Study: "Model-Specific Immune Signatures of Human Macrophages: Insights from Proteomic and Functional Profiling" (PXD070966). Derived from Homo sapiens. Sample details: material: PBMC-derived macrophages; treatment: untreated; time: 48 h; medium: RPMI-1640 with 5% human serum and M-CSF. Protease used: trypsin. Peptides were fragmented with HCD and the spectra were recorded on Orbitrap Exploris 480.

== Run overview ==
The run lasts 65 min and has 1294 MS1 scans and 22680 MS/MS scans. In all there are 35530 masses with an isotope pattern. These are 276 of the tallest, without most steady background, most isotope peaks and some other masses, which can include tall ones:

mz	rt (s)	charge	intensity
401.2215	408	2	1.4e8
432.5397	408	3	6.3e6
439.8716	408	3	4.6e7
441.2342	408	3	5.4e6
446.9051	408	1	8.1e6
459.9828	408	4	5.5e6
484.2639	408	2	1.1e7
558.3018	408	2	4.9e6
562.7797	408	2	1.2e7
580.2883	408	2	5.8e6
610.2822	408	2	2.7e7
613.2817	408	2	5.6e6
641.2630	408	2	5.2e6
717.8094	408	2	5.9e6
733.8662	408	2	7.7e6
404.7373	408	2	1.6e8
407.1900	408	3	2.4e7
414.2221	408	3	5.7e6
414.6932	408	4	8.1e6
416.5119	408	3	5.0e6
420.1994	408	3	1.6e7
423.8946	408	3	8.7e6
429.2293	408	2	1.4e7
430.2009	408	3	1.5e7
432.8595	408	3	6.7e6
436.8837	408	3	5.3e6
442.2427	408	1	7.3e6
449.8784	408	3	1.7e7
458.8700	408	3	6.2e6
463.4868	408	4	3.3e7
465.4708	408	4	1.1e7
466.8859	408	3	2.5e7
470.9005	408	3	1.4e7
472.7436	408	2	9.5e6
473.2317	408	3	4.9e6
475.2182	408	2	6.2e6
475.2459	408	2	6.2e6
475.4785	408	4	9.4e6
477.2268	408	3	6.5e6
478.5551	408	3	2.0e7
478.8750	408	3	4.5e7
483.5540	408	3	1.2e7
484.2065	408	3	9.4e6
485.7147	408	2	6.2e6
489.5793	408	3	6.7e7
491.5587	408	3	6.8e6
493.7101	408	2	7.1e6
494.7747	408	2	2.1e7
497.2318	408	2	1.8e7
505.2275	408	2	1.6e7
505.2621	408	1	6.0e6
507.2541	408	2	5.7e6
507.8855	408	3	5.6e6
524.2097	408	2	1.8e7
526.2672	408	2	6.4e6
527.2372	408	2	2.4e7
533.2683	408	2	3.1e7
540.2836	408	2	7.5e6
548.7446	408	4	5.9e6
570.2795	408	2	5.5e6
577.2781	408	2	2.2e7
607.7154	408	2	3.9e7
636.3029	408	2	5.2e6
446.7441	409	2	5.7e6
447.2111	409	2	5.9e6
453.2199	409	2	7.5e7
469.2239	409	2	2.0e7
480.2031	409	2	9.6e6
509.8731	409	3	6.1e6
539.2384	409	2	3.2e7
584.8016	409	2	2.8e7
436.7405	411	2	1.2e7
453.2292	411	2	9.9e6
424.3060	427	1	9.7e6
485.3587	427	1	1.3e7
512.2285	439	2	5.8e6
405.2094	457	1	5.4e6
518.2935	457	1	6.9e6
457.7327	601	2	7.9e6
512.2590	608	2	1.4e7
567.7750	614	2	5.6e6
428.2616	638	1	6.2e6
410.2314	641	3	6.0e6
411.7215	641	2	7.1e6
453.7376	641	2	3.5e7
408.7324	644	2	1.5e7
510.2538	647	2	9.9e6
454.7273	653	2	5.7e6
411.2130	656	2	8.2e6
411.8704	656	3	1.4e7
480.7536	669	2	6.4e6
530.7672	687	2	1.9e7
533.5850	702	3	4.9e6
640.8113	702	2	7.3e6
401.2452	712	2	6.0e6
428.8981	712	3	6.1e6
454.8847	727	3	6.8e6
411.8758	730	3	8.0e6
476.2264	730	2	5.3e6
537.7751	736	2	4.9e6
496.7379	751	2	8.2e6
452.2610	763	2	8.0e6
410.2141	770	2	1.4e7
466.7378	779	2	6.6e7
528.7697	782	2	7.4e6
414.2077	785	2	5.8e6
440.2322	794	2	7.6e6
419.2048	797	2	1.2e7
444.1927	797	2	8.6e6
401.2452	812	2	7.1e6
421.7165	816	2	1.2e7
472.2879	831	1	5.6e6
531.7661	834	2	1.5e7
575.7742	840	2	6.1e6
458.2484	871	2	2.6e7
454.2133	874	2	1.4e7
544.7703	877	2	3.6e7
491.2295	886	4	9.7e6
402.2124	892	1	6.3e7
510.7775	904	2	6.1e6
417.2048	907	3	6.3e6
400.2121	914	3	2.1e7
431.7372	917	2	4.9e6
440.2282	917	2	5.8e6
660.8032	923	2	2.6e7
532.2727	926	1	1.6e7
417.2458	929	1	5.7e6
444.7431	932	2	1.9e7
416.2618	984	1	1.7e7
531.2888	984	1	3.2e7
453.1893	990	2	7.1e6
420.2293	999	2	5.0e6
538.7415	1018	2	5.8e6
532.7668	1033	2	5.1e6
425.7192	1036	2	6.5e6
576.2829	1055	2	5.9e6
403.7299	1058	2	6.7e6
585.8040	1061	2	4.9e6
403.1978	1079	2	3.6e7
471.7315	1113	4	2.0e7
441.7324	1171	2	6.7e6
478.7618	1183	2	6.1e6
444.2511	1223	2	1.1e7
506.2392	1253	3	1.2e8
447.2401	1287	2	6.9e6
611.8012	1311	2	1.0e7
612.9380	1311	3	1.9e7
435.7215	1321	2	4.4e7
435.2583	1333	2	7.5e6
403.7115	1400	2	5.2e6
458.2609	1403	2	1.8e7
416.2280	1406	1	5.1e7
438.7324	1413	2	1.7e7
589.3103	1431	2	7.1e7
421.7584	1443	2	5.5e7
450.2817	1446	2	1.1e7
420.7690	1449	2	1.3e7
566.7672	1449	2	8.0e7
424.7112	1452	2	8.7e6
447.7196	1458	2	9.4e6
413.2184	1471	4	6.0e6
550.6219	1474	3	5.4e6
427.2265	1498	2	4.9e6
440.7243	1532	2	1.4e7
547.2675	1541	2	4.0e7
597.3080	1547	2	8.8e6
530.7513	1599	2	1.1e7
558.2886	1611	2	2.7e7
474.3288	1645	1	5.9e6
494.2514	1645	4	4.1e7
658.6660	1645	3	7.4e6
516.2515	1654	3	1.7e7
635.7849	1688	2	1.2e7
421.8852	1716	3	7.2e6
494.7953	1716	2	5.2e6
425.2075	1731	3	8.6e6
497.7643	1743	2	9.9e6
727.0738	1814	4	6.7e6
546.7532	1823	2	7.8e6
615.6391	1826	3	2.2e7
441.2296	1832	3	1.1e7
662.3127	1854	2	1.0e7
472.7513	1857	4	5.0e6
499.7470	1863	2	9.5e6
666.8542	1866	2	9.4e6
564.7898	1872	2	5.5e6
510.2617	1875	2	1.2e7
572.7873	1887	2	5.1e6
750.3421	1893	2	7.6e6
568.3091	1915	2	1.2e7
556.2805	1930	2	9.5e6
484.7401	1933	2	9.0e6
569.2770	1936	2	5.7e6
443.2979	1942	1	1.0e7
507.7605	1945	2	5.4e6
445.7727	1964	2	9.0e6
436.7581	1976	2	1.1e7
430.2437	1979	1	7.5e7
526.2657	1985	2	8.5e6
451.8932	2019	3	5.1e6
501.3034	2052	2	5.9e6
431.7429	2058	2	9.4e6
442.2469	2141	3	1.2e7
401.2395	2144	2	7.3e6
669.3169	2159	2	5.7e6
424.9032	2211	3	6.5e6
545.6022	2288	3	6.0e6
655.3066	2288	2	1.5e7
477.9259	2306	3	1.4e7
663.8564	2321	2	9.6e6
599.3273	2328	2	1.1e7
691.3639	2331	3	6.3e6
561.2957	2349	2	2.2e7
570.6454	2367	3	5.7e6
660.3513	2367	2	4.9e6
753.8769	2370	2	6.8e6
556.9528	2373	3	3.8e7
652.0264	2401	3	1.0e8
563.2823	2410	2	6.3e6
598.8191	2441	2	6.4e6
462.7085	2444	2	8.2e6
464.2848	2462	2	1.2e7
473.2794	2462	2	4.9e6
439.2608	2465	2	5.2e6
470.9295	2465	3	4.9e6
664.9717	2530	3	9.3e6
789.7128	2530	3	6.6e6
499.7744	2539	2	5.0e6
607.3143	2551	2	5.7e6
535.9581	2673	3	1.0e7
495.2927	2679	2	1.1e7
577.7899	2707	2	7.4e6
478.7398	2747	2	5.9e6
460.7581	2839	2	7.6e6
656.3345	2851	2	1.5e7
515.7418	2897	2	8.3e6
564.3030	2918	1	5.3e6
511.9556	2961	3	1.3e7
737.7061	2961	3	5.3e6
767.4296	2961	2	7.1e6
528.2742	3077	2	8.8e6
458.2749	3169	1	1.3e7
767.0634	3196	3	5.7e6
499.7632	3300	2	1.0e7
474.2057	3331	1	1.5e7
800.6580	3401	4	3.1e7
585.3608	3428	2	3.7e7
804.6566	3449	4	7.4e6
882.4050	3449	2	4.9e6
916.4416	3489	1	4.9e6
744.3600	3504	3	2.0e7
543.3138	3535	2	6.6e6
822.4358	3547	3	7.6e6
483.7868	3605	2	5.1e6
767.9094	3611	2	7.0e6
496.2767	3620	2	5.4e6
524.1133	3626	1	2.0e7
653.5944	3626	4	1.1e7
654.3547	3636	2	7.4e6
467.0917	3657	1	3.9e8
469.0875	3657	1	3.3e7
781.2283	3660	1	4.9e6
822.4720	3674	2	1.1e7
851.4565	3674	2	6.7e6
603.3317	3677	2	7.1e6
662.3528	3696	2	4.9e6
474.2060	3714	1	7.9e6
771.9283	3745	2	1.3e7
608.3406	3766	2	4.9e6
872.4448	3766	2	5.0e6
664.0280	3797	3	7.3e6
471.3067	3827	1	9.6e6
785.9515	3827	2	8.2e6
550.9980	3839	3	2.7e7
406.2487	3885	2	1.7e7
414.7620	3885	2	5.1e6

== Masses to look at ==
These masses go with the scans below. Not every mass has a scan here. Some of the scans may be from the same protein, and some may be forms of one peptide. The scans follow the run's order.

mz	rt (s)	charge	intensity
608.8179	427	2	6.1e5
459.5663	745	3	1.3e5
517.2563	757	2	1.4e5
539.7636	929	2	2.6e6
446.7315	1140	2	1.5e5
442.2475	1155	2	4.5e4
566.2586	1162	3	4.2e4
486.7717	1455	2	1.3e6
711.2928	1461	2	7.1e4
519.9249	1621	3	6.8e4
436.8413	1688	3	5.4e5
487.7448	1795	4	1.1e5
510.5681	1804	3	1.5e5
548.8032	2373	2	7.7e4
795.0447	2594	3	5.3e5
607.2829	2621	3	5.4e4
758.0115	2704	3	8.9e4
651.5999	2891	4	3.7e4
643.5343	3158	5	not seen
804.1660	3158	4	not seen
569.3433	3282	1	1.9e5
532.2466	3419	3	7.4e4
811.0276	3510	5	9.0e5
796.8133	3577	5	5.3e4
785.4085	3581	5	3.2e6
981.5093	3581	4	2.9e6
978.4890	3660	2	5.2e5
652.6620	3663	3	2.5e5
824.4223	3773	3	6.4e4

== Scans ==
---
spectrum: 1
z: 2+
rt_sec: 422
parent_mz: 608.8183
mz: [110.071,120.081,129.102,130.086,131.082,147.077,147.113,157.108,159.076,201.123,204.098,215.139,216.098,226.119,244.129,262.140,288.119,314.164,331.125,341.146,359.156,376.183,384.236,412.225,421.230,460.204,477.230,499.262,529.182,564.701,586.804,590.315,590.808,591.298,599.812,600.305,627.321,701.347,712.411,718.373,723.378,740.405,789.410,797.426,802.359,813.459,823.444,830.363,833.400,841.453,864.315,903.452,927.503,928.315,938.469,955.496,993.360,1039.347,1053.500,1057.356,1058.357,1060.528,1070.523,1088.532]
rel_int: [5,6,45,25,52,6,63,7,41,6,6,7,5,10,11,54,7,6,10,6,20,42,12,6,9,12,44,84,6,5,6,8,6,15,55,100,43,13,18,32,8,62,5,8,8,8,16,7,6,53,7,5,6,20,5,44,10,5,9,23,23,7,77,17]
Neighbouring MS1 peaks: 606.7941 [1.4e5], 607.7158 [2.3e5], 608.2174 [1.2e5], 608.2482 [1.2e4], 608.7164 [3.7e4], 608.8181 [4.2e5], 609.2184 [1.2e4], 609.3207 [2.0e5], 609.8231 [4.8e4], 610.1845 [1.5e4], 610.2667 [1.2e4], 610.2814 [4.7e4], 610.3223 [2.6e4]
Ions assigned:
- 147.113: y1
- 262.140: y2
- 376.183: y3
- 477.230: y4
- 590.315: y5
- 718.373: y6
- 833.400: y7
- 1060.528: y9
- 384.236: b3
- 499.262: b4
- 627.321: b5
- 314.164: b5²⁺
- 740.405: b6
- 841.453: b7
- 421.230: b7²⁺
- 955.496: b8
- 1070.523: b9
- 129.102: y1-H2O
- 130.086: y1-NH3
- 244.129: y2-H2O
- 359.156: y3-NH3
- 460.204: y4-NH3
- 701.347: y6-NH3
- 723.378: b6-NH3
- 823.444: b7-H2O
- 412.225: b7-H2O²⁺
- 938.469: b8-NH3
- 1053.500: b9-NH3
- 712.411: a6
- 813.459: a7
- 927.503: a8
- 599.812: precursor-H2O²⁺
- 600.305: precursor-NH3²⁺
- 215.139: int(LT)
- 216.098: int(TN)
- 331.125: int(TND)
First choice: RQVDQLTNDK
Certainty: 0.99

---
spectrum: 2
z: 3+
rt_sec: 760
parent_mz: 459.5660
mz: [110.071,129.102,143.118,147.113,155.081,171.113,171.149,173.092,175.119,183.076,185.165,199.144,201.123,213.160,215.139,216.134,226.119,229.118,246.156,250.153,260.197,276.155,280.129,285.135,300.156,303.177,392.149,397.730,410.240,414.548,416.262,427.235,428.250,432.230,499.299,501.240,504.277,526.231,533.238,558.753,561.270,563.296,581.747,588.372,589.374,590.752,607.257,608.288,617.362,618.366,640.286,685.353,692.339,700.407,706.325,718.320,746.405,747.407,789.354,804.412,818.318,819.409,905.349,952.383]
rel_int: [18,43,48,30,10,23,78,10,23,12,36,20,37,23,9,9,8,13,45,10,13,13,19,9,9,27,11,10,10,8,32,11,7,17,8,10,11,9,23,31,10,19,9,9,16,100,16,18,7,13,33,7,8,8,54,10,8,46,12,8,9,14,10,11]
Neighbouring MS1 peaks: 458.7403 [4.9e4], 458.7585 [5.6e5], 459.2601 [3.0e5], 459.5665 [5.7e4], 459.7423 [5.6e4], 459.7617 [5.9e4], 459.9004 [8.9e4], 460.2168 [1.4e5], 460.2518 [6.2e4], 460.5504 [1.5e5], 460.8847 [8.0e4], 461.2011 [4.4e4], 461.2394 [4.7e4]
Ions assigned:
- 175.119: y1
- 303.177: y2
- 416.262: y3
- 563.296: y4
- 692.339: y5
- 428.250: b3
- 685.353: b5
- 499.299: y4-CH4SO
- 410.240: b3-H2O
First choice: EK[+57.0215]LQEEM[+15.9949]LQR
Certainty: 0.35

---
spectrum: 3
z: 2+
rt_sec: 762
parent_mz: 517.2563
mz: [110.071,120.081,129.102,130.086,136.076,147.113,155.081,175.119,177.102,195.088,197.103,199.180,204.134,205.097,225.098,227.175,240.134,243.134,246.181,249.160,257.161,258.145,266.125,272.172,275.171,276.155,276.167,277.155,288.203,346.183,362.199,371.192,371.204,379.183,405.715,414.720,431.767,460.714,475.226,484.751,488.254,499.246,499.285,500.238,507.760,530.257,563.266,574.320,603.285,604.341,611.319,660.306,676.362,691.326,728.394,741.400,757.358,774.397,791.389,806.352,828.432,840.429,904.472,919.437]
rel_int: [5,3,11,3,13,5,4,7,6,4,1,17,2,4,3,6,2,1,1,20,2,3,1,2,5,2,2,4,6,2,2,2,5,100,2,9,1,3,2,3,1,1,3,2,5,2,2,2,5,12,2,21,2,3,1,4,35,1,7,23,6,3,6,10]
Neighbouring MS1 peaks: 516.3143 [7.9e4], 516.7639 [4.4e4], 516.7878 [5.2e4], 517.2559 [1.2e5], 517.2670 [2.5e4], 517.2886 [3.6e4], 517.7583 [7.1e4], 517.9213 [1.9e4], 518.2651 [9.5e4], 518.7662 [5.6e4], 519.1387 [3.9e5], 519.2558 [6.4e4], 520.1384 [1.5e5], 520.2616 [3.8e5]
Ions assigned:
- 175.119: y1
- 346.183: y3
- 475.226: y4
- 603.285: y6
- 660.306: y7
- 757.358: y8
- 379.183: y8²⁺
- 460.714: y9²⁺
- 277.155: b2
- 488.254: b5
- 249.160: a2
- 155.081: int(PG)
- 136.076: Imm-Y
First choice: LYPGGAENGR
Certainty: 0.99
Probably co-isolated: ILDQSEAEK, 2+, precursor 516.76. Ions: y1 147.113, b2 227.175, y2 276.155, y5 563.266, y6 691.326, y7 806.352, y8 919.437

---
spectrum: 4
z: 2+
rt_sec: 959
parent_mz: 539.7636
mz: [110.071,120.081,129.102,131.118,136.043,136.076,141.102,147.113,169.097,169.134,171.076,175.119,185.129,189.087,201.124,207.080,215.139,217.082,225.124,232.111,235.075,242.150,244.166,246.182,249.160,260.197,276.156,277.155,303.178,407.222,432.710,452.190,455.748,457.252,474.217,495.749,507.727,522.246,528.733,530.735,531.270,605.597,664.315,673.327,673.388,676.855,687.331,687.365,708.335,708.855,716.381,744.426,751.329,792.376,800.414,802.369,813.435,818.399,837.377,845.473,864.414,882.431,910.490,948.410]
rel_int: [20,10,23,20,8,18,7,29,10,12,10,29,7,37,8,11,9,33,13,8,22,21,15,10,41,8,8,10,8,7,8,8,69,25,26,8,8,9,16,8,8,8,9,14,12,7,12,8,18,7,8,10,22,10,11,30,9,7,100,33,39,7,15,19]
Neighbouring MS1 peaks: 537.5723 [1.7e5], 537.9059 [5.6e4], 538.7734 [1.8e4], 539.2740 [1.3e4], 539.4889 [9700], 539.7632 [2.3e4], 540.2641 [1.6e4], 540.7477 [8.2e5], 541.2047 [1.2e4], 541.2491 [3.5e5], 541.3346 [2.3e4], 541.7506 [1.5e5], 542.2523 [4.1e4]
Ions assigned:
- 175.119: y1
- 303.178: y2
- 708.335: y5
- 837.377: y6
- 242.150: b2
- 948.410: y7-NH3
- 474.217: y7-H2O²⁺
- 225.124: b2-NH3
First choice: LQEEM[+31.9898]LQR
Certainty: 0.90

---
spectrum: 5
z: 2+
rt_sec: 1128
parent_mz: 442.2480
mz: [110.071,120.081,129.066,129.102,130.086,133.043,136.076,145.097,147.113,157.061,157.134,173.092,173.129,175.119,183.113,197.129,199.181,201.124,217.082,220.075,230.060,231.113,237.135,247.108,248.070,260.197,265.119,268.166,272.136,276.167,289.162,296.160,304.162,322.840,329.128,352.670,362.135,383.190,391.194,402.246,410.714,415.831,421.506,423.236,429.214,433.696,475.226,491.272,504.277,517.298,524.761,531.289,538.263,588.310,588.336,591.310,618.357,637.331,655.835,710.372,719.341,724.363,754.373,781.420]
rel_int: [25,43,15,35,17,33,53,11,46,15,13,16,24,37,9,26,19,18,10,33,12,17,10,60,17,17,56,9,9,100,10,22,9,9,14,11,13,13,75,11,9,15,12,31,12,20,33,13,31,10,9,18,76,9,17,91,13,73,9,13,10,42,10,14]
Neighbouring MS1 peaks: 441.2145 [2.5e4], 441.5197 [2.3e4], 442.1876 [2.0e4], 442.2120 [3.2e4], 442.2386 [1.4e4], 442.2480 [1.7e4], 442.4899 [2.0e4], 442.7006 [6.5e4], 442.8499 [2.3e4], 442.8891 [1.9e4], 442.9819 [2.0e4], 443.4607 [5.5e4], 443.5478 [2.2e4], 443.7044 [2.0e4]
Ions assigned:
- 147.113: y1
- 260.197: y2
- 517.298: y4
- 588.336: y5
- 296.160: b3
- 129.102: y1-H2O
- 130.086: y1-NH3
- 268.166: a3
First choice: [-17.0265]-QALAEQLK
Certainty: 0.90
Probably co-isolated: C[+57.0215]SVDFTR, 2+, precursor 442.70. Ions: y1 175.119, b2 248.070, y2 276.167, y3 423.236, y4 538.263, y5 637.331, y6 724.363

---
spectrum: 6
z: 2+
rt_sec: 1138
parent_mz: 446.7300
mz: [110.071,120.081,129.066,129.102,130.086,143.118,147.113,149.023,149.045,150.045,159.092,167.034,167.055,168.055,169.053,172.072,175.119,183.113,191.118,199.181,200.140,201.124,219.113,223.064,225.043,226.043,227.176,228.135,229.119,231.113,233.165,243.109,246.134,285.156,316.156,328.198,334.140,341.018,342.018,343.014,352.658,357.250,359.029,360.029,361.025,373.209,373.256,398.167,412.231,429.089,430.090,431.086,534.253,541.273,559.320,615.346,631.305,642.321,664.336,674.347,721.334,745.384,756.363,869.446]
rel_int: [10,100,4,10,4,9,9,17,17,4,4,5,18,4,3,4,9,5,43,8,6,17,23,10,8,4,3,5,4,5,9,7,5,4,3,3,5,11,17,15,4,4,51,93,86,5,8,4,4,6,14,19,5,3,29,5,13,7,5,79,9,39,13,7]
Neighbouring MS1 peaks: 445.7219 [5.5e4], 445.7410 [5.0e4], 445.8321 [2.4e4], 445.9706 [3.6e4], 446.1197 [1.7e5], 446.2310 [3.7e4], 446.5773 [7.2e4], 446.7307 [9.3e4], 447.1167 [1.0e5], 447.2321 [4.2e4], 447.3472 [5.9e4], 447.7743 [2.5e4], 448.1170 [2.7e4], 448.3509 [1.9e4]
Ions assigned:
- 175.119: y1
- 373.256: y3
- 559.320: y5
- 674.347: y6
- 745.384: y7
- 219.113: b2
- 334.140: b3
- 191.118: a2
- 120.081: Imm-F
First choice: FADGEVVR
Certainty: 0.99

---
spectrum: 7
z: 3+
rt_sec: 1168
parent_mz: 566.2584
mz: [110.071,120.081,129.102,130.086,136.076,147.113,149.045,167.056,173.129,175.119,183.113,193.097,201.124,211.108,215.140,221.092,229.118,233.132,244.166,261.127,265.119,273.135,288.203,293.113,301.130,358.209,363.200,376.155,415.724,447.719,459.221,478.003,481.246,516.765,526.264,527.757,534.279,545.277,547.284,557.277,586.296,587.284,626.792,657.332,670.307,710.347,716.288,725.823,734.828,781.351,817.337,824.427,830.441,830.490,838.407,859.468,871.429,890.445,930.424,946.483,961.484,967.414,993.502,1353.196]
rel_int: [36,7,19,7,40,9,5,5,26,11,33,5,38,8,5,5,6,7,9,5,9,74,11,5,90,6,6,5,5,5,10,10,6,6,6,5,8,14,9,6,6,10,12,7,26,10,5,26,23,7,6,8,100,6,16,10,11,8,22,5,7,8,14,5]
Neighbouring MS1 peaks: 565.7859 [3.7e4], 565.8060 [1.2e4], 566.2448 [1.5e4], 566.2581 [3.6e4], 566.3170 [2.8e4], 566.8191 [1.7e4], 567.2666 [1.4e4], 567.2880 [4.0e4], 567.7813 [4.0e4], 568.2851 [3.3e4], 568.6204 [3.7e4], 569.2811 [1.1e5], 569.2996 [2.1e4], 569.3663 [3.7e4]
Ions assigned:
- 175.119: y1
- 363.200: y3
- 526.264: y4
- 824.427: y7
- 961.484: y8
- 481.246: y8²⁺
- 516.765: y9²⁺
- 545.277: y10²⁺
- 626.792: y11²⁺
- 670.307: y12²⁺
- 734.828: y13²⁺
- 229.118: b2
- 725.823: y13-H2O²⁺
- 211.108: b2-H2O
- 201.124: a2
- 110.071: Imm-H
- 136.076: Imm-Y
First choice: EVESM[+31.9898]GAHLNAYSTR
Certainty: 0.90

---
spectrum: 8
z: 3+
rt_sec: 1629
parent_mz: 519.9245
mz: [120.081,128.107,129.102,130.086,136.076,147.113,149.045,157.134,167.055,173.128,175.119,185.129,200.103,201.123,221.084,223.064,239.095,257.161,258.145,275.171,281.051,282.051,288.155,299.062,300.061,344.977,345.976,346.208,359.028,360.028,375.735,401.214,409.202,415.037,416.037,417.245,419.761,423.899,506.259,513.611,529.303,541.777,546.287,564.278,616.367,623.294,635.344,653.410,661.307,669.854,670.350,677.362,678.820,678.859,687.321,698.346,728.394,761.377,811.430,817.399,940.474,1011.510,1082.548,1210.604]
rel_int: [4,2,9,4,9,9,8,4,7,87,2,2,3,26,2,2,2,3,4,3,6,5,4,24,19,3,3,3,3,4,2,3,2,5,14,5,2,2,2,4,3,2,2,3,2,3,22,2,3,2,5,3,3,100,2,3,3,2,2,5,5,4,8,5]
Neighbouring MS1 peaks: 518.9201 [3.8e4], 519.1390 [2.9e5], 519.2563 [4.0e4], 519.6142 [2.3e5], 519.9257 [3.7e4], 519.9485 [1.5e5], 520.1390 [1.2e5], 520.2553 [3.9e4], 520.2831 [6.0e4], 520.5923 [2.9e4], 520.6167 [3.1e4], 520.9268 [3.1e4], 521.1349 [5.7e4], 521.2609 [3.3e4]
Ions assigned:
- 175.119: y1
- 661.307: y5
- 817.399: y7
- 409.202: y7²⁺
- 623.294: y11²⁺
- 687.321: y12²⁺
- 185.129: b2
- 157.134: a2
First choice: LAQANGWGVM[+31.9898]VSHR
Certainty: 0.40

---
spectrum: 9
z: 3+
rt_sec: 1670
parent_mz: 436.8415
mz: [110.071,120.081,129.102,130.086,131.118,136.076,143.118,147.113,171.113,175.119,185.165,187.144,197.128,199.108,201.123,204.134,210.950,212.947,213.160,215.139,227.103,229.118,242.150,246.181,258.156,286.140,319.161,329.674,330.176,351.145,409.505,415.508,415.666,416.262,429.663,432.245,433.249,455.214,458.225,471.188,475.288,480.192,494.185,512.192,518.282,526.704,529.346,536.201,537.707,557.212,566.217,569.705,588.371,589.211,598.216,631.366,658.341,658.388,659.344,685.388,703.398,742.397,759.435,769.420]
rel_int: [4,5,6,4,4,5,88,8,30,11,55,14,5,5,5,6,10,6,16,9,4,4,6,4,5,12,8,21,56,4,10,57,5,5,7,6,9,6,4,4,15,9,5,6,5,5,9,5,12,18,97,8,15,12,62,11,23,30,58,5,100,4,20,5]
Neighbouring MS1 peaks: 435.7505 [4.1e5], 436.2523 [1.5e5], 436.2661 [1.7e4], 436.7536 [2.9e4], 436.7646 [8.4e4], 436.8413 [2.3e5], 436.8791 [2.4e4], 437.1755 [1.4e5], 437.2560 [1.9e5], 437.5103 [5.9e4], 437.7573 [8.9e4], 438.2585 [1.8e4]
Ions assigned: none made
First choice: no peptide assigned

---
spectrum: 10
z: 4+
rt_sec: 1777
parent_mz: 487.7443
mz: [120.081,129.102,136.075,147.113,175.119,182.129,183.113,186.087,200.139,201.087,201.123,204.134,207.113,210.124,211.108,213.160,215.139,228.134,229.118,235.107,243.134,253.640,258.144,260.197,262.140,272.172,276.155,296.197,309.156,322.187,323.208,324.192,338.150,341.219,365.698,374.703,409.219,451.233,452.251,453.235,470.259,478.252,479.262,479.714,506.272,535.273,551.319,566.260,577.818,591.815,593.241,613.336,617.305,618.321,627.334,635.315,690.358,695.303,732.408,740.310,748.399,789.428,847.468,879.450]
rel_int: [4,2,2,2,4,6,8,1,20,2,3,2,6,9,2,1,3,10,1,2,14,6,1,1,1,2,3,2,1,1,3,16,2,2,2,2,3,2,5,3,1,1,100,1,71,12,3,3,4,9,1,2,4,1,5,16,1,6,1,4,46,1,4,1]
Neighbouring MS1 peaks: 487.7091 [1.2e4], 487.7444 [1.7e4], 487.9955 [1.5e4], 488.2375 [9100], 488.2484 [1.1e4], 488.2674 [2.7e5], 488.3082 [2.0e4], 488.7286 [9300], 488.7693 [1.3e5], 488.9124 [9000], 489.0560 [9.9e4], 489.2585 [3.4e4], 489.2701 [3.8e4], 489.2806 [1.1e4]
Ions assigned:
- 175.119: y1
- 338.150: y2
- 451.233: y3
- 566.260: y4
- 695.303: y5
- 478.252: b8²⁺
- 535.273: b9²⁺
- 591.815: b10²⁺
- 627.334: b11²⁺
First choice: ARVEVERDNLAEDIM[+31.9898]R
Certainty: 0.40

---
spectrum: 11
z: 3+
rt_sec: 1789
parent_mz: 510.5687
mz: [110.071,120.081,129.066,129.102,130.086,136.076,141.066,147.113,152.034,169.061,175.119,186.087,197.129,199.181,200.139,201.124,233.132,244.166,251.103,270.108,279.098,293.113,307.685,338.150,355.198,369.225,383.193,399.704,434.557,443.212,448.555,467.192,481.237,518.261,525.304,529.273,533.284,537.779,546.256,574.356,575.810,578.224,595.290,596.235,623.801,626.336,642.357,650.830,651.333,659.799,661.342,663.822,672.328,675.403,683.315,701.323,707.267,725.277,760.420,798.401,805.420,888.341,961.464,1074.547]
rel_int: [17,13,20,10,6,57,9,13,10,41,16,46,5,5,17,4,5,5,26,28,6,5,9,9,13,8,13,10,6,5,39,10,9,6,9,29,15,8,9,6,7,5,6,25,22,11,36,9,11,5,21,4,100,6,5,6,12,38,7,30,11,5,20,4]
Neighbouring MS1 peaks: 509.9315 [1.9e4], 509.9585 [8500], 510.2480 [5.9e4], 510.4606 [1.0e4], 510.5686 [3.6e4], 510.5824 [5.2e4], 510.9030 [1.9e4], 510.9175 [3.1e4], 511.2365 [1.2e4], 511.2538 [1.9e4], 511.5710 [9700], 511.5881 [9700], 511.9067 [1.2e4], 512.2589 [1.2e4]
Ions assigned:
- 175.119: y1
- 338.150: y2
- 467.192: y3
- 596.235: y4
- 725.277: y5
- 888.341: y6
- 529.273: b5
- 642.357: b6
- 805.420: b7
- 578.224: y4-H2O
- 707.267: y5-H2O
- 136.076: Imm-Y
First choice: SRLGDLYEEEM[+31.9898]R
Certainty: 0.90

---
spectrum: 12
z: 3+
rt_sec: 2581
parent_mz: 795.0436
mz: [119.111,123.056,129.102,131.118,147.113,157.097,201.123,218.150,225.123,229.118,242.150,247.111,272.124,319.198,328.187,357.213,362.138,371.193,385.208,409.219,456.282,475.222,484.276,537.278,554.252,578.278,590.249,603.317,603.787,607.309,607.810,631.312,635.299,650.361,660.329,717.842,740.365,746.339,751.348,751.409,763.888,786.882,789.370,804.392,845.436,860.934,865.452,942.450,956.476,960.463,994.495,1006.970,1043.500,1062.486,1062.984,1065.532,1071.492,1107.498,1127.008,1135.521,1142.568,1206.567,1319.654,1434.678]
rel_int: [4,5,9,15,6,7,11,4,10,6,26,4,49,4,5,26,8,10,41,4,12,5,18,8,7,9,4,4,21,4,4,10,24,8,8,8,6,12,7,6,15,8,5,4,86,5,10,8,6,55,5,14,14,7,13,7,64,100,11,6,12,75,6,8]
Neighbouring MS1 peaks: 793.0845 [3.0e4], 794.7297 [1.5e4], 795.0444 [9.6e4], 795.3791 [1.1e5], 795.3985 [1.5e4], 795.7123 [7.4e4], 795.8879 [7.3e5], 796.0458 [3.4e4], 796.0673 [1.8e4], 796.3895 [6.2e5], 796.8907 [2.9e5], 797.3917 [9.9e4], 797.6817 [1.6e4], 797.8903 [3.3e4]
Ions assigned:
- 409.219: y3
- 537.278: y4
- 650.361: y5
- 751.409: y6
- 865.452: y7
- 994.495: y8
- 1065.532: y9
- 740.365: y12²⁺
- 804.392: y13²⁺
- 860.934: y14²⁺
- 942.450: y15²⁺
- 1006.970: y16²⁺
- 1071.492: y17²⁺
- 1135.521: y18²⁺
- 242.150: b2
- 371.193: b3
- 1062.486: y17-H2O²⁺
- 1062.984: y17-NH3²⁺
- 1127.008: y18-NH3²⁺
- 225.123: b2-NH3
- 789.370: precursor-NH3³⁺
First choice: LQEEM[+31.9898]LQREEAENTLQSFR
Certainty: 0.90

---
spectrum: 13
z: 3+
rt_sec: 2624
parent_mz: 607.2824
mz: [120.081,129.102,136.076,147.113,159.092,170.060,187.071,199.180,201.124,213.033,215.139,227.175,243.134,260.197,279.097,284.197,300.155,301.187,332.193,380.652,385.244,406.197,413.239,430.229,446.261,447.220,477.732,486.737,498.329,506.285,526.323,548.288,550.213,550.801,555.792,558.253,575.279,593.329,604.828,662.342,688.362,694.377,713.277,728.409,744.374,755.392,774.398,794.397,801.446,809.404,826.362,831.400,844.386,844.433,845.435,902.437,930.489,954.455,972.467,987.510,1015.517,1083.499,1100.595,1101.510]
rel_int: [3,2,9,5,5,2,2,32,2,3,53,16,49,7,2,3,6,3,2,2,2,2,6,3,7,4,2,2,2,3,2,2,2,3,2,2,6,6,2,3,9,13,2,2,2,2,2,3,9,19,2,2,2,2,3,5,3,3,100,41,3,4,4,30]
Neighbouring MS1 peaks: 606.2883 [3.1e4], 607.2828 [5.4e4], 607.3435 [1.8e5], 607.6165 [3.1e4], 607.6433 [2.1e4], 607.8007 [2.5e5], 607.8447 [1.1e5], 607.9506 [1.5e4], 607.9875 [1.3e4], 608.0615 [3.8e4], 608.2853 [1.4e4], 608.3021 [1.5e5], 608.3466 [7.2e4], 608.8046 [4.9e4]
Ions assigned:
- 147.113: y1
- 430.229: y4
- 831.400: y7
- 902.437: y8
- 1015.517: y9
- 129.102: y1-H2O
- 136.076: Imm-Y
- 159.092: Imm-W
First choice: WDEM[+15.9949]NILATYHPADK
Certainty: 0.90

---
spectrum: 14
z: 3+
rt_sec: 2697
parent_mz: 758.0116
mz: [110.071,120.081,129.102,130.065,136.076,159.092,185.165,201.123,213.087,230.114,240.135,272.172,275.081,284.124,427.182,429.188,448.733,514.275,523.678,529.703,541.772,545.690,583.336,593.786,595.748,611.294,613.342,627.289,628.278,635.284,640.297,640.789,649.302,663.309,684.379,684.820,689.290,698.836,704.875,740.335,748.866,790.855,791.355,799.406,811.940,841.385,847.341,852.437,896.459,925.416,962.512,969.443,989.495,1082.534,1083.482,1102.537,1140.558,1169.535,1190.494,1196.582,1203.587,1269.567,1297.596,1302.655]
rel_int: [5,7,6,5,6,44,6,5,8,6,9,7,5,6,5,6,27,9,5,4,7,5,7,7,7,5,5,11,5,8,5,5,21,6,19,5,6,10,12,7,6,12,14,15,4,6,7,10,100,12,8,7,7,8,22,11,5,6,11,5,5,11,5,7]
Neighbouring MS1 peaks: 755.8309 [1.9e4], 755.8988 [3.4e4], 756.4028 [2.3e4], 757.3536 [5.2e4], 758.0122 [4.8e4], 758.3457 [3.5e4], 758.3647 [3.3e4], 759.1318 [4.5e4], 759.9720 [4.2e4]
Ions assigned:
- 272.172: y2
- 514.275: y4
- 613.342: y5
- 684.379: y6
- 799.406: y7
- 896.459: y8
- 448.733: y8²⁺
- 1082.534: y9
- 541.772: y9²⁺
- 1196.582: y10
- 847.341: b7
- 1190.494: b10
- 595.748: b10²⁺
- 213.087: int(PD)
- 230.114: int(TQ)
- 284.124: int(PDA)
- 429.188: int(QNW)
- 110.071: Imm-H
- 120.081: Imm-F
- 159.092: Imm-W
First choice: H[+15.9949]SGFC[+57.0215]LETQNWPDAVNQPR
Certainty: 0.50

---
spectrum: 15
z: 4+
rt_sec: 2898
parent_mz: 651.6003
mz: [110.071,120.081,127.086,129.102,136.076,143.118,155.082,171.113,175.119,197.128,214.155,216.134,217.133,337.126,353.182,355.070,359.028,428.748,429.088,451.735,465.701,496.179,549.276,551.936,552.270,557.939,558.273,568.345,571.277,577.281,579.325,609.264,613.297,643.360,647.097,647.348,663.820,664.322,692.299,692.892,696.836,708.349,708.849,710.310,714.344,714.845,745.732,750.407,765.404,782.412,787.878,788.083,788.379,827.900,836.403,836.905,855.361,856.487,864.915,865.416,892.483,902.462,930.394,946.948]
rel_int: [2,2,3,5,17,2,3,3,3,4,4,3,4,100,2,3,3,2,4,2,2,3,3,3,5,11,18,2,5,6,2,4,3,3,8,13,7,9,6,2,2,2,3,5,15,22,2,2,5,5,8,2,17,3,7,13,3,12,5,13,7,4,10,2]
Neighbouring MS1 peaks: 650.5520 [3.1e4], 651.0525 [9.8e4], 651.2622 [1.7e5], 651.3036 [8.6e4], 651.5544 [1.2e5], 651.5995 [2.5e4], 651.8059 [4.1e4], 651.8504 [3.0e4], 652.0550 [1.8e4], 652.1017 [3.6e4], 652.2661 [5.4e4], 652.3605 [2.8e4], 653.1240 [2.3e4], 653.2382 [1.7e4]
Ions assigned:
- 175.119: y1
- 856.487: y8
- 428.748: y8²⁺
- 643.360: y12²⁺
- 692.892: y13²⁺
- 750.407: y14²⁺
- 788.083: y21³⁺
- 353.182: b3-NH3
- 708.349: b12-H2O²⁺
- 214.155: a2
- 647.097: precursor-H2O⁴⁺
- 647.348: precursor-NH3⁴⁺
- 110.071: Imm-H
- 708.849: b12-H2O²⁺ M+1
First choice: QIQEQHVQIDVDVSKPDLTAALR
Certainty: 0.85

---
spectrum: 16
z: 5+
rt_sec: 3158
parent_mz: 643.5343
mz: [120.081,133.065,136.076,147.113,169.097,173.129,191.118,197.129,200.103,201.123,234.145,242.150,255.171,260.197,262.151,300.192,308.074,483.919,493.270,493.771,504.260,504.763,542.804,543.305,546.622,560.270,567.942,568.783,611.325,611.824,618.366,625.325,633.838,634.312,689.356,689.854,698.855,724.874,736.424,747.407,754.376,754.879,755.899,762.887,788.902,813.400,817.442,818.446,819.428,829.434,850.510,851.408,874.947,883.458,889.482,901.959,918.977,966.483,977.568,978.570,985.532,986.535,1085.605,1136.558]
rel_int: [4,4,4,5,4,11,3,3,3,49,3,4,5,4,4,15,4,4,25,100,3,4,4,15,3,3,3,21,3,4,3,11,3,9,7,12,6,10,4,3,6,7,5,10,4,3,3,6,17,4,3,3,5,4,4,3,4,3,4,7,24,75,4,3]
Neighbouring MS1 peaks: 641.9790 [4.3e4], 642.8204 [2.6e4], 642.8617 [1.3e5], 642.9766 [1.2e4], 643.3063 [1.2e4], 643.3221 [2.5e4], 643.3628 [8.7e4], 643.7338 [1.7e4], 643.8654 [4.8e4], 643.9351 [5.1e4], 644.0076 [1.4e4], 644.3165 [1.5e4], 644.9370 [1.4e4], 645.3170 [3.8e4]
Ions assigned:
- 147.113: y1
- 234.145: y2
- 698.855: y12²⁺
- 762.887: y13²⁺
- 819.428: y14²⁺
- 546.622: y14³⁺
- 883.458: y15²⁺
- 918.977: y16²⁺
- 504.260: b8²⁺
- 1136.558: b9
- 568.783: b9²⁺
- 625.325: b10²⁺
- 689.356: b11²⁺
- 724.874: b12²⁺
- 788.902: b13²⁺
- 689.854: y12-H2O²⁺
- 754.376: y13-NH3²⁺
- 874.947: y15-NH3²⁺
- 560.270: b9-NH3²⁺
- 754.879: y13-NH3²⁺ M+1
First choice: KLHEEEIQELQAQIQEQHVQIDVDVSK
Certainty: 0.90

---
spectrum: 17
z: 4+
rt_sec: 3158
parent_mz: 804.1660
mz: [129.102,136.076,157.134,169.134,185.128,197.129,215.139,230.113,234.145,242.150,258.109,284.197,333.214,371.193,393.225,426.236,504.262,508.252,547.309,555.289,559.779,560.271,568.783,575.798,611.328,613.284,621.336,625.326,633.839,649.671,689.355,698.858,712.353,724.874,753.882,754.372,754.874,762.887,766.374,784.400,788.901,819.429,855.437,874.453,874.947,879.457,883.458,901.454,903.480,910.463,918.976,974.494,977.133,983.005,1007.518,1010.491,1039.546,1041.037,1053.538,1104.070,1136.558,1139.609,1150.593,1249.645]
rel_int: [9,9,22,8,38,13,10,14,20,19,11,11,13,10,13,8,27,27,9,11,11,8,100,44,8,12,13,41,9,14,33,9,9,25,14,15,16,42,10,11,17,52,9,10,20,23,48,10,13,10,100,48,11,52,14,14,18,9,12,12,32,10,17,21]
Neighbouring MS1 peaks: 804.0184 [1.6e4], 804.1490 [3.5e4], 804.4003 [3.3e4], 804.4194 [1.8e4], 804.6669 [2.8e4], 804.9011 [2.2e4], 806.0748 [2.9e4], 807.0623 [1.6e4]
Same neutral mass as scan 16, in a different charge state and at about the same time. Shared peaks include that scan's b12²⁺, b13²⁺, y2, y12²⁺, y13²⁺, y14²⁺, y15²⁺ and y16²⁺.
Ions assigned:
- 234.145: y2
- 333.214: y3
- 547.309: y5
- 903.480: y8
- 1139.609: y10
- 698.858: y12²⁺
- 762.887: y13²⁺
- 819.429: y14²⁺
- 883.458: y15²⁺
- 918.976: y16²⁺
- 983.005: y17²⁺
- 1039.546: y18²⁺
- 1104.070: y19²⁺
- 766.374: b6
- 879.457: b7
- 1007.518: b8
- 504.262: b8²⁺
- 1136.558: b9
- 568.783: b9²⁺
- 1249.645: b10
- 625.326: b10²⁺
- 689.355: b11²⁺
- 724.874: b12²⁺
- 788.901: b13²⁺
- 649.671: b16³⁺
- 129.102: y1-H2O
- 753.882: y13-H2O²⁺
- 754.372: y13-NH3²⁺
- 874.453: y15-H2O²⁺
- 874.947: y15-NH3²⁺
- 910.463: y16-NH3²⁺
- 974.494: y17-NH3²⁺
- 559.779: b9-H2O²⁺
- 560.271: b9-NH3²⁺
- 230.113: int(QE-CO)
- 242.150: int(IQ)
- 258.109: int(QE)
- 371.193: int(EIQ)
- 754.874: y13-NH3²⁺ M+1
First choice: KLHEEEIQELQAQIQEQHVQIDVDVSK
Certainty: 0.99

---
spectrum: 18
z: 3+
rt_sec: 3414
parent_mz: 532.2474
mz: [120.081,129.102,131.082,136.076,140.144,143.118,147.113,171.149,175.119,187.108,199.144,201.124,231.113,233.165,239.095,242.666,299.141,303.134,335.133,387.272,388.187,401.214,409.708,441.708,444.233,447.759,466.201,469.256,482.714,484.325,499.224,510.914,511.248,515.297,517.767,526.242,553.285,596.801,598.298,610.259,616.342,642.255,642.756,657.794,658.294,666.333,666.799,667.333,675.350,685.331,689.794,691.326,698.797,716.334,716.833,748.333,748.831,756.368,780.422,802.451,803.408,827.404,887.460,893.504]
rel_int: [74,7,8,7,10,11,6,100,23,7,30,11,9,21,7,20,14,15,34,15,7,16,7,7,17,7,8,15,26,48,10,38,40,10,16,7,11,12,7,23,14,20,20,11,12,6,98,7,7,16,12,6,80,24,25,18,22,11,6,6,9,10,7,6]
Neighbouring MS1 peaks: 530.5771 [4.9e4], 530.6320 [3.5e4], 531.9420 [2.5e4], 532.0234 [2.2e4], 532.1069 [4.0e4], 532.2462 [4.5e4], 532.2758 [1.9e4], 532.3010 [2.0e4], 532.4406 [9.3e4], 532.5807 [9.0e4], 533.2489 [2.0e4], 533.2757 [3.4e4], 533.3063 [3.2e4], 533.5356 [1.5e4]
Ions assigned:
- 175.119: y1
- 469.256: y3
- 598.298: y4
- 685.331: y5
- 756.368: y6
- 827.404: y7
- 642.255: y11²⁺
- 698.797: y12²⁺
- 466.201: y12³⁺
- 748.333: y13²⁺
- 499.224: y13³⁺
- 199.144: b2
- 610.259: y11-CH4SO²⁺
- 666.799: y12-CH4SO²⁺
- 689.794: y12-H2O²⁺
- 716.334: y13-CH4SO²⁺
- 171.149: a2
- 510.914: precursor-CH4SO³⁺
- 526.242: precursor-H2O³⁺
- 120.081: Imm-F
- 511.248: precursor-CH4SO³⁺ M+1
- 642.756: y11²⁺ M+1
- 716.833: y13-CH4SO²⁺ M+1
- 748.831: y13²⁺ M+1
First choice: VVIGM[+15.9949]DVAASEFFR and a calcium ion in place of two protons (+37.947 Da), position not fixed by the fragments
Certainty: 0.90

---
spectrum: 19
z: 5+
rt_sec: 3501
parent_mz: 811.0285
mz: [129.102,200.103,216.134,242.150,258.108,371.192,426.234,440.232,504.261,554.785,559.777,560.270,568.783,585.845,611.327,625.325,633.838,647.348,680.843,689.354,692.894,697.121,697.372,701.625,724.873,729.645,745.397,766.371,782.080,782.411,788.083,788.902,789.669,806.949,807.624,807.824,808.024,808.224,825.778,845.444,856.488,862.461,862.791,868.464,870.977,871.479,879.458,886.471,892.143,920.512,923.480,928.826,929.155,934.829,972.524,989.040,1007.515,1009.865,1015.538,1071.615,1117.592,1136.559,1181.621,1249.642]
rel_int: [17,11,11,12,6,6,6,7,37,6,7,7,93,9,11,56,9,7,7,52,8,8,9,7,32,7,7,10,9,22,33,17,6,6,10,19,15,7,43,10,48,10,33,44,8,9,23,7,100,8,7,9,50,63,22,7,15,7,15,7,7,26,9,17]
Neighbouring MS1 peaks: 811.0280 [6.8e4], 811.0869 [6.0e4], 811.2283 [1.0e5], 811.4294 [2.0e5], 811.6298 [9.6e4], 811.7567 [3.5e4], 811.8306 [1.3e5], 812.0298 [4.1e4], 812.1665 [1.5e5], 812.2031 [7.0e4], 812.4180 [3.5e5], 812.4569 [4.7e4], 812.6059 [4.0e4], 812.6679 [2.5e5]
Relative to scan 16, the neutral mass is about 837.47 Da heavier. Recurring here: scan 16's b8²⁺, b9, b9²⁺, b10²⁺, b11²⁺, b12²⁺ and b13²⁺. Shifted by that mass, divided by the ion's charge: scan 16's y2 to 1071.615 (y10 here), y12²⁺ to 1117.592 (y20²⁺ here), y13²⁺ to 1181.621 (y21²⁺ here), y14³⁺ to 825.778 (y22³⁺ here).
Ions assigned:
- 856.488: y8
- 1071.615: y10
- 585.845: y11²⁺
- 692.894: y13²⁺
- 806.949: y15²⁺
- 870.977: y16²⁺
- 920.512: y17²⁺
- 989.040: y18²⁺
- 1117.592: y20²⁺
- 745.397: y20³⁺
- 1181.621: y21²⁺
- 788.083: y21³⁺
- 825.778: y22³⁺
- 868.464: y23³⁺
- 892.143: y24³⁺
- 934.829: y25³⁺
- 972.524: y26³⁺
- 1015.538: y27³⁺
- 766.371: b6
- 879.458: b7
- 440.232: b7²⁺
- 1007.515: b8
- 504.261: b8²⁺
- 1136.559: b9
- 568.783: b9²⁺
- 1249.642: b10
- 625.325: b10²⁺
- 689.354: b11²⁺
- 724.873: b12²⁺
- 788.902: b13²⁺
- 845.444: b14²⁺
- 862.461: y16-NH3²⁺
- 559.777: b9-H2O²⁺
- 560.270: b9-NH3²⁺
- 680.843: b11-NH3²⁺
- 807.624: precursor-NH3⁵⁺
- 200.103: int(QA)
- 216.134: int(SK)
- 242.150: int(IQ)
- 258.108: int(QE)
- 371.192: int(EIQ)
- 807.824: precursor-NH3⁵⁺ M+1
- 808.024: precursor-NH3⁵⁺ M+2
- 808.224: precursor-NH3⁵⁺ M+3
- 871.479: y16²⁺ M+1
First choice: KLHEEEIQELQAQIQEQHVQIDVDVSKPDLTAALR
Certainty: 0.99

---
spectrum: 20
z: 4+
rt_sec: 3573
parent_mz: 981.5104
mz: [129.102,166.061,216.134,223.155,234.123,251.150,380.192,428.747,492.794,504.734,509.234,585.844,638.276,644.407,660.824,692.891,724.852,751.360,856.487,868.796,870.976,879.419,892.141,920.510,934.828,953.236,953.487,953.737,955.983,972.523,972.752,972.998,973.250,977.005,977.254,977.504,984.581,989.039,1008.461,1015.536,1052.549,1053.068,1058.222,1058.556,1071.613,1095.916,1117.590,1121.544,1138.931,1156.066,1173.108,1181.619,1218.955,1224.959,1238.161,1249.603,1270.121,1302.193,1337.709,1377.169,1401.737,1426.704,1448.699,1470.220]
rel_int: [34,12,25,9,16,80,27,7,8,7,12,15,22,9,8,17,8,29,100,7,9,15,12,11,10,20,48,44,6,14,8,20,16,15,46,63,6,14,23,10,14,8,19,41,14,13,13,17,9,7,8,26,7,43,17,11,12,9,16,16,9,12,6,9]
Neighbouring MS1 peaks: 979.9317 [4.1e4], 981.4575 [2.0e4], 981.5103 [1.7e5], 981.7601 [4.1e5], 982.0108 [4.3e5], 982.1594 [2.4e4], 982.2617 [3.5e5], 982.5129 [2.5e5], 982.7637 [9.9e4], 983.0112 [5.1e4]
Relative to scan 19, the neutral mass is about 128.09 Da lighter. The peaks in common include scan 19's y17²⁺, y18²⁺, y20²⁺, y21²⁺, y24³⁺, y25³⁺, y26³⁺ and y27³⁺. Moved by the same mass, divided by the ion's charge: scan 19's b6 to 638.276 (b5 here), b7 to 751.360 (b6 here), b8 to 879.419 (b7 here), b9 to 1008.461 (b8 here), b9²⁺ to 504.734 (b8²⁺ here).
Ions assigned:
- 644.407: y6
- 856.487: y8
- 428.747: y8²⁺
- 984.581: y9
- 492.794: y9²⁺
- 1071.613: y10
- 585.844: y11²⁺
- 692.891: y13²⁺
- 870.976: y16²⁺
- 920.510: y17²⁺
- 989.039: y18²⁺
- 1053.068: y19²⁺
- 1117.590: y20²⁺
- 1181.619: y21²⁺
- 1238.161: y22²⁺
- 1302.193: y23²⁺
- 1337.709: y24²⁺
- 892.141: y24³⁺
- 1401.737: y25²⁺
- 934.828: y25³⁺
- 972.523: y26³⁺
- 1015.536: y27³⁺
- 1058.222: y28³⁺
- 1095.916: y29³⁺
- 1138.931: y30³⁺
- 1224.959: y32³⁺
- 953.236: y33⁴⁺
- 251.150: b2
- 380.192: b3
- 509.234: b4
- 638.276: b5
- 751.360: b6
- 879.419: b7
- 1008.461: b8
- 504.734: b8²⁺
- 1121.544: b9
- 1249.603: b10
- 660.824: b11²⁺
- 1448.699: b12
- 724.852: b12²⁺
- 1156.066: b19²⁺
- 1270.121: b21²⁺
- 1377.169: b23²⁺
- 1426.704: b24²⁺
- 1470.220: b25²⁺
- 1173.108: y21-NH3²⁺
- 223.155: a2
- 977.005: precursor-H2O⁴⁺
- 977.254: precursor-NH3⁴⁺
- 216.134: int(SK)
- 953.487: y33⁴⁺ M+1
- 953.737: y33⁴⁺ M+2
- 977.504: precursor-NH3⁴⁺ M+1
- 1058.556: y28³⁺ M+1
First choice: LHEEEIQELQAQIQEQHVQIDVDVSKPDLTAALR
Certainty: 0.99

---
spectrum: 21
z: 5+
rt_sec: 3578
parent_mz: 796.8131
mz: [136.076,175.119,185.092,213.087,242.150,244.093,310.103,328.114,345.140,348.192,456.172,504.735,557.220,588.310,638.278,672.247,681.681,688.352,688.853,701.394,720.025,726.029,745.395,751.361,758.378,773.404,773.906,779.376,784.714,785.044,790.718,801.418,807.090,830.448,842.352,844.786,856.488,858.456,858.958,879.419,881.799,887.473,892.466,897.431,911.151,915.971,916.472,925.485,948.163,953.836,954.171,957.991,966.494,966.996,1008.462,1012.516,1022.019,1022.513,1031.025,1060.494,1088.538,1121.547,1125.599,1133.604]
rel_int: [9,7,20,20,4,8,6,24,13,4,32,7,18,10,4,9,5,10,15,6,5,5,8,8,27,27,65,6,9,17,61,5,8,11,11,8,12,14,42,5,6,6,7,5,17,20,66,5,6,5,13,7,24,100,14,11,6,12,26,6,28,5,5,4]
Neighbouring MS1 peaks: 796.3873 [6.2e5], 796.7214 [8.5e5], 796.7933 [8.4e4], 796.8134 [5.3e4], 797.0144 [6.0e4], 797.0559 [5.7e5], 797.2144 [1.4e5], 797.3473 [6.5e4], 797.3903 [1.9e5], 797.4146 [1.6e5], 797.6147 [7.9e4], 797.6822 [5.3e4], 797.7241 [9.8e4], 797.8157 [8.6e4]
Ions assigned:
- 175.119: y1
- 856.488: y8
- 807.090: y21³⁺
- 844.786: y22³⁺
- 887.473: y23³⁺
- 911.151: y24³⁺
- 953.836: y25³⁺
- 638.278: b5
- 751.361: b6
- 879.419: b7
- 1008.462: b8
- 504.735: b8²⁺
- 1121.547: b9
- 954.171: y25³⁺ M+1
First choice: LHEEEIQELQAQIQEQHVQIDVDVSK[+57.0215]PDLTAALR
Certainty: 0.30
Alternative assignments: LHEEEIQELQAQIQEQH[+57.0215]VQIDVDVSKPDLTAALR, probability 0.05
Same sequence; the site is what is uncertain.

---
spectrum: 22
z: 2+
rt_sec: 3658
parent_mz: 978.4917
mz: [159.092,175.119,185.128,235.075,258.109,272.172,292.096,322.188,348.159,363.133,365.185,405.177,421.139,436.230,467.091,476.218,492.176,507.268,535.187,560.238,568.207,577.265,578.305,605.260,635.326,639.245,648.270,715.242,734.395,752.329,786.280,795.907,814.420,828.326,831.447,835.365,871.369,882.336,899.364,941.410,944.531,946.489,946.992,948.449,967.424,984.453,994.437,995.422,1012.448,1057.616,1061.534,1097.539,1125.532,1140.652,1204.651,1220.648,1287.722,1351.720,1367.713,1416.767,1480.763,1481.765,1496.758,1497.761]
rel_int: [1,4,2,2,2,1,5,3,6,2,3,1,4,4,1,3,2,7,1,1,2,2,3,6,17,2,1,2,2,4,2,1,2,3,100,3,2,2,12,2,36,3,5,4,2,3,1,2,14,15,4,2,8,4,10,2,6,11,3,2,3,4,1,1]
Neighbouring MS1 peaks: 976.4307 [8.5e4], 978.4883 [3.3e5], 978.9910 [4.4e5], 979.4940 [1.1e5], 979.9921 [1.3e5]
Ions assigned:
- 175.119: y1
- 322.188: y2
- 436.230: y3
- 507.268: y4
- 578.305: y5
- 635.326: y6
- 734.395: y7
- 831.447: y8
- 944.531: y9
- 1057.616: y10
- 1204.651: y11
- 1351.720: y12
- 1480.763: y13
- 185.128: b2
- 348.159: b3
- 476.218: b4
- 605.260: b5
- 752.329: b6
- 899.364: b7
- 1012.448: b8
- 1125.532: b9
- 814.420: y8-NH3
- 1140.652: y11-CH4SO
- 1287.722: y12-CH4SO
- 1416.767: y13-CH4SO
- 795.907: y14-H2O²⁺
- 835.365: b7-CH4SO
- 882.336: b7-NH3
- 948.449: b8-CH4SO
- 994.437: b8-H2O
- 995.422: b8-NH3
- 1061.534: b9-CH4SO
- 577.265: a5
- 871.369: a7
- 984.453: a8
- 1097.539: a9
- 946.489: precursor-CH4SO²⁺
- 235.075: int(AM[+31.9898])
- 258.109: int(QE)
- 292.096: int(M[+31.9898]Q)
- 363.133: int(AM[+31.9898]Q)
- 405.177: int(QEF)
- 421.139: int(M[+31.9898]QE)
- 492.176: int(AM[+31.9898]QE)
- 568.207: int(M[+31.9898]QEF)
- 946.992: precursor-CH4SO²⁺ M+1
- 1481.765: y13 M+1
First choice: LAM[+31.9898]QEFM[+15.9949]ILPVGAANFR
Certainty: 0.90

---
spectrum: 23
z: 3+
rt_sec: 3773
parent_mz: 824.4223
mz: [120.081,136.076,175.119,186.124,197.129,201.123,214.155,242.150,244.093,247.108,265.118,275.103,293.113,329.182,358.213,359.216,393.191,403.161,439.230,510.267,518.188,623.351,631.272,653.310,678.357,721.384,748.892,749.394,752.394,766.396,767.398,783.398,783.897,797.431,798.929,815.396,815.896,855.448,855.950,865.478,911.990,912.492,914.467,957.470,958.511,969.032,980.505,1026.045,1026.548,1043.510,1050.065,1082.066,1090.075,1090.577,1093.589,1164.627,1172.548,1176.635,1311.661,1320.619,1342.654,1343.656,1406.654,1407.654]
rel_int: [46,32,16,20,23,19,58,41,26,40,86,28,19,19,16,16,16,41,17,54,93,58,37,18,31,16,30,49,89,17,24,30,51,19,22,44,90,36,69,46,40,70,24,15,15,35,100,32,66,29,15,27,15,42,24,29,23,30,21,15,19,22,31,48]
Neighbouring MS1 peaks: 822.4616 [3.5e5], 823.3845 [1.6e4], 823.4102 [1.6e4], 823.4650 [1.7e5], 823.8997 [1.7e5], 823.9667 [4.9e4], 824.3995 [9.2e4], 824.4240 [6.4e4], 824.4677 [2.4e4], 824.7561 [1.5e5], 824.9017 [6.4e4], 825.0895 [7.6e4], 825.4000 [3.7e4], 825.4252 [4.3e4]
Ions assigned:
- 175.119: y1
- 439.230: y3
- 510.267: y4
- 623.351: y5
- 752.394: y6
- 865.478: y7
- 980.505: y8
- 1093.589: y9
- 1164.627: y10
- 1311.661: y11
- 748.892: y12²⁺
- 855.448: y14²⁺
- 911.990: y15²⁺
- 1026.045: y17²⁺
- 1090.075: y18²⁺
- 293.113: b2
- 275.103: b2-H2O
- 403.161: b3-H2O
- 518.188: b4-H2O
- 631.272: b5-H2O
- 957.470: b8-H2O
- 265.118: a2
- 244.093: int(QD)
- 136.076: Imm-Y
- 749.394: y12²⁺ M+1
- 855.950: y14²⁺ M+1
- 912.492: y15²⁺ M+1
- 1026.548: y17²⁺ M+1
First choice: EYQDLLNVK[+57.0215]M[+15.9949]ALDIEIATYR
Certainty: 0.90

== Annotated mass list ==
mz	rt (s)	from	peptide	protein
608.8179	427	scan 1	RQVDQLTNDK	VIM
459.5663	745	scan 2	EK[+57.0215]LQEEM[+15.9949]LQR (only a guess)	VIM, if the peptide is right
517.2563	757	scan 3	LYPGGAENGR	H6PD
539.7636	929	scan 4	LQEEM[+31.9898]LQR	VIM
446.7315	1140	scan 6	FADGEVVR	LBR
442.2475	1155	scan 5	[-17.0265]-QALAEQLK	UFL1
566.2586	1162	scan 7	EVESM[+31.9898]GAHLNAYSTR	UQCRC1
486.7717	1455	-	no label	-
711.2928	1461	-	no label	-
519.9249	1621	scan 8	LAQANGWGVM[+31.9898]VSHR (only a guess)	ENO1, if the peptide is right
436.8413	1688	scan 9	no label	-
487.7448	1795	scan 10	ARVEVERDNLAEDIM[+31.9898]R (only a guess)	VIM, if the peptide is right
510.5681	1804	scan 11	SRLGDLYEEEM[+31.9898]R	VIM
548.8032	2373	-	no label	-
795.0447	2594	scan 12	LQEEM[+31.9898]LQREEAENTLQSFR	VIM
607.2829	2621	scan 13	WDEM[+15.9949]NILATYHPADK	PPP1R2
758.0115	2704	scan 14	H[+15.9949]SGFC[+57.0215]LETQNWPDAVNQPR (uncertain)	GALM, if the peptide is right
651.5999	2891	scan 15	QIQEQHVQIDVDVSKPDLTAALR	VIM
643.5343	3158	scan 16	KLHEEEIQELQAQIQEQHVQIDVDVSK	VIM
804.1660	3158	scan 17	KLHEEEIQELQAQIQEQHVQIDVDVSK	VIM
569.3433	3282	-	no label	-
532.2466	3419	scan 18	VVIGM[+15.9949]DVAASEFFR + a calcium ion in place of two protons (+37.947 Da) (site open)	ENO1
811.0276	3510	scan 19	KLHEEEIQELQAQIQEQHVQIDVDVSKPDLTAALR	VIM
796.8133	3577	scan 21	LHEEEIQELQAQIQEQHVQIDVDVSK[+57.0215]PDLTAALR (only a guess)	VIM, if the peptide is right
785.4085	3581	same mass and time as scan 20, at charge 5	LHEEEIQELQAQIQEQHVQIDVDVSKPDLTAALR	VIM
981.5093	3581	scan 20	LHEEEIQELQAQIQEQHVQIDVDVSKPDLTAALR	VIM
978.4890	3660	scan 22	LAM[+31.9898]QEFM[+15.9949]ILPVGAANFR	ENO1
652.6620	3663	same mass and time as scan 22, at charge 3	LAM[+31.9898]QEFM[+15.9949]ILPVGAANFR	ENO1
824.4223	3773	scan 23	EYQDLLNVK[+57.0215]M[+15.9949]ALDIEIATYR	VIM

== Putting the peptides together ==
- Scans 1, 4, 11, 12, 15, 16, 17, 19, 20 and 23: 9 peptides of Vimentin (VIM, P08670). These scans cover residues 144-155, 159-168, 189-207, 236-270 and 382-401 of its 466 residues. Scans 2, 10 and 21 may belong here too.
- Scans 18 and 22: 2 peptides of Alpha-enolase (ENO1, P06733). These scans cover residues 163-179 and 240-253 of its 434 residues. Scan 8 may belong here too.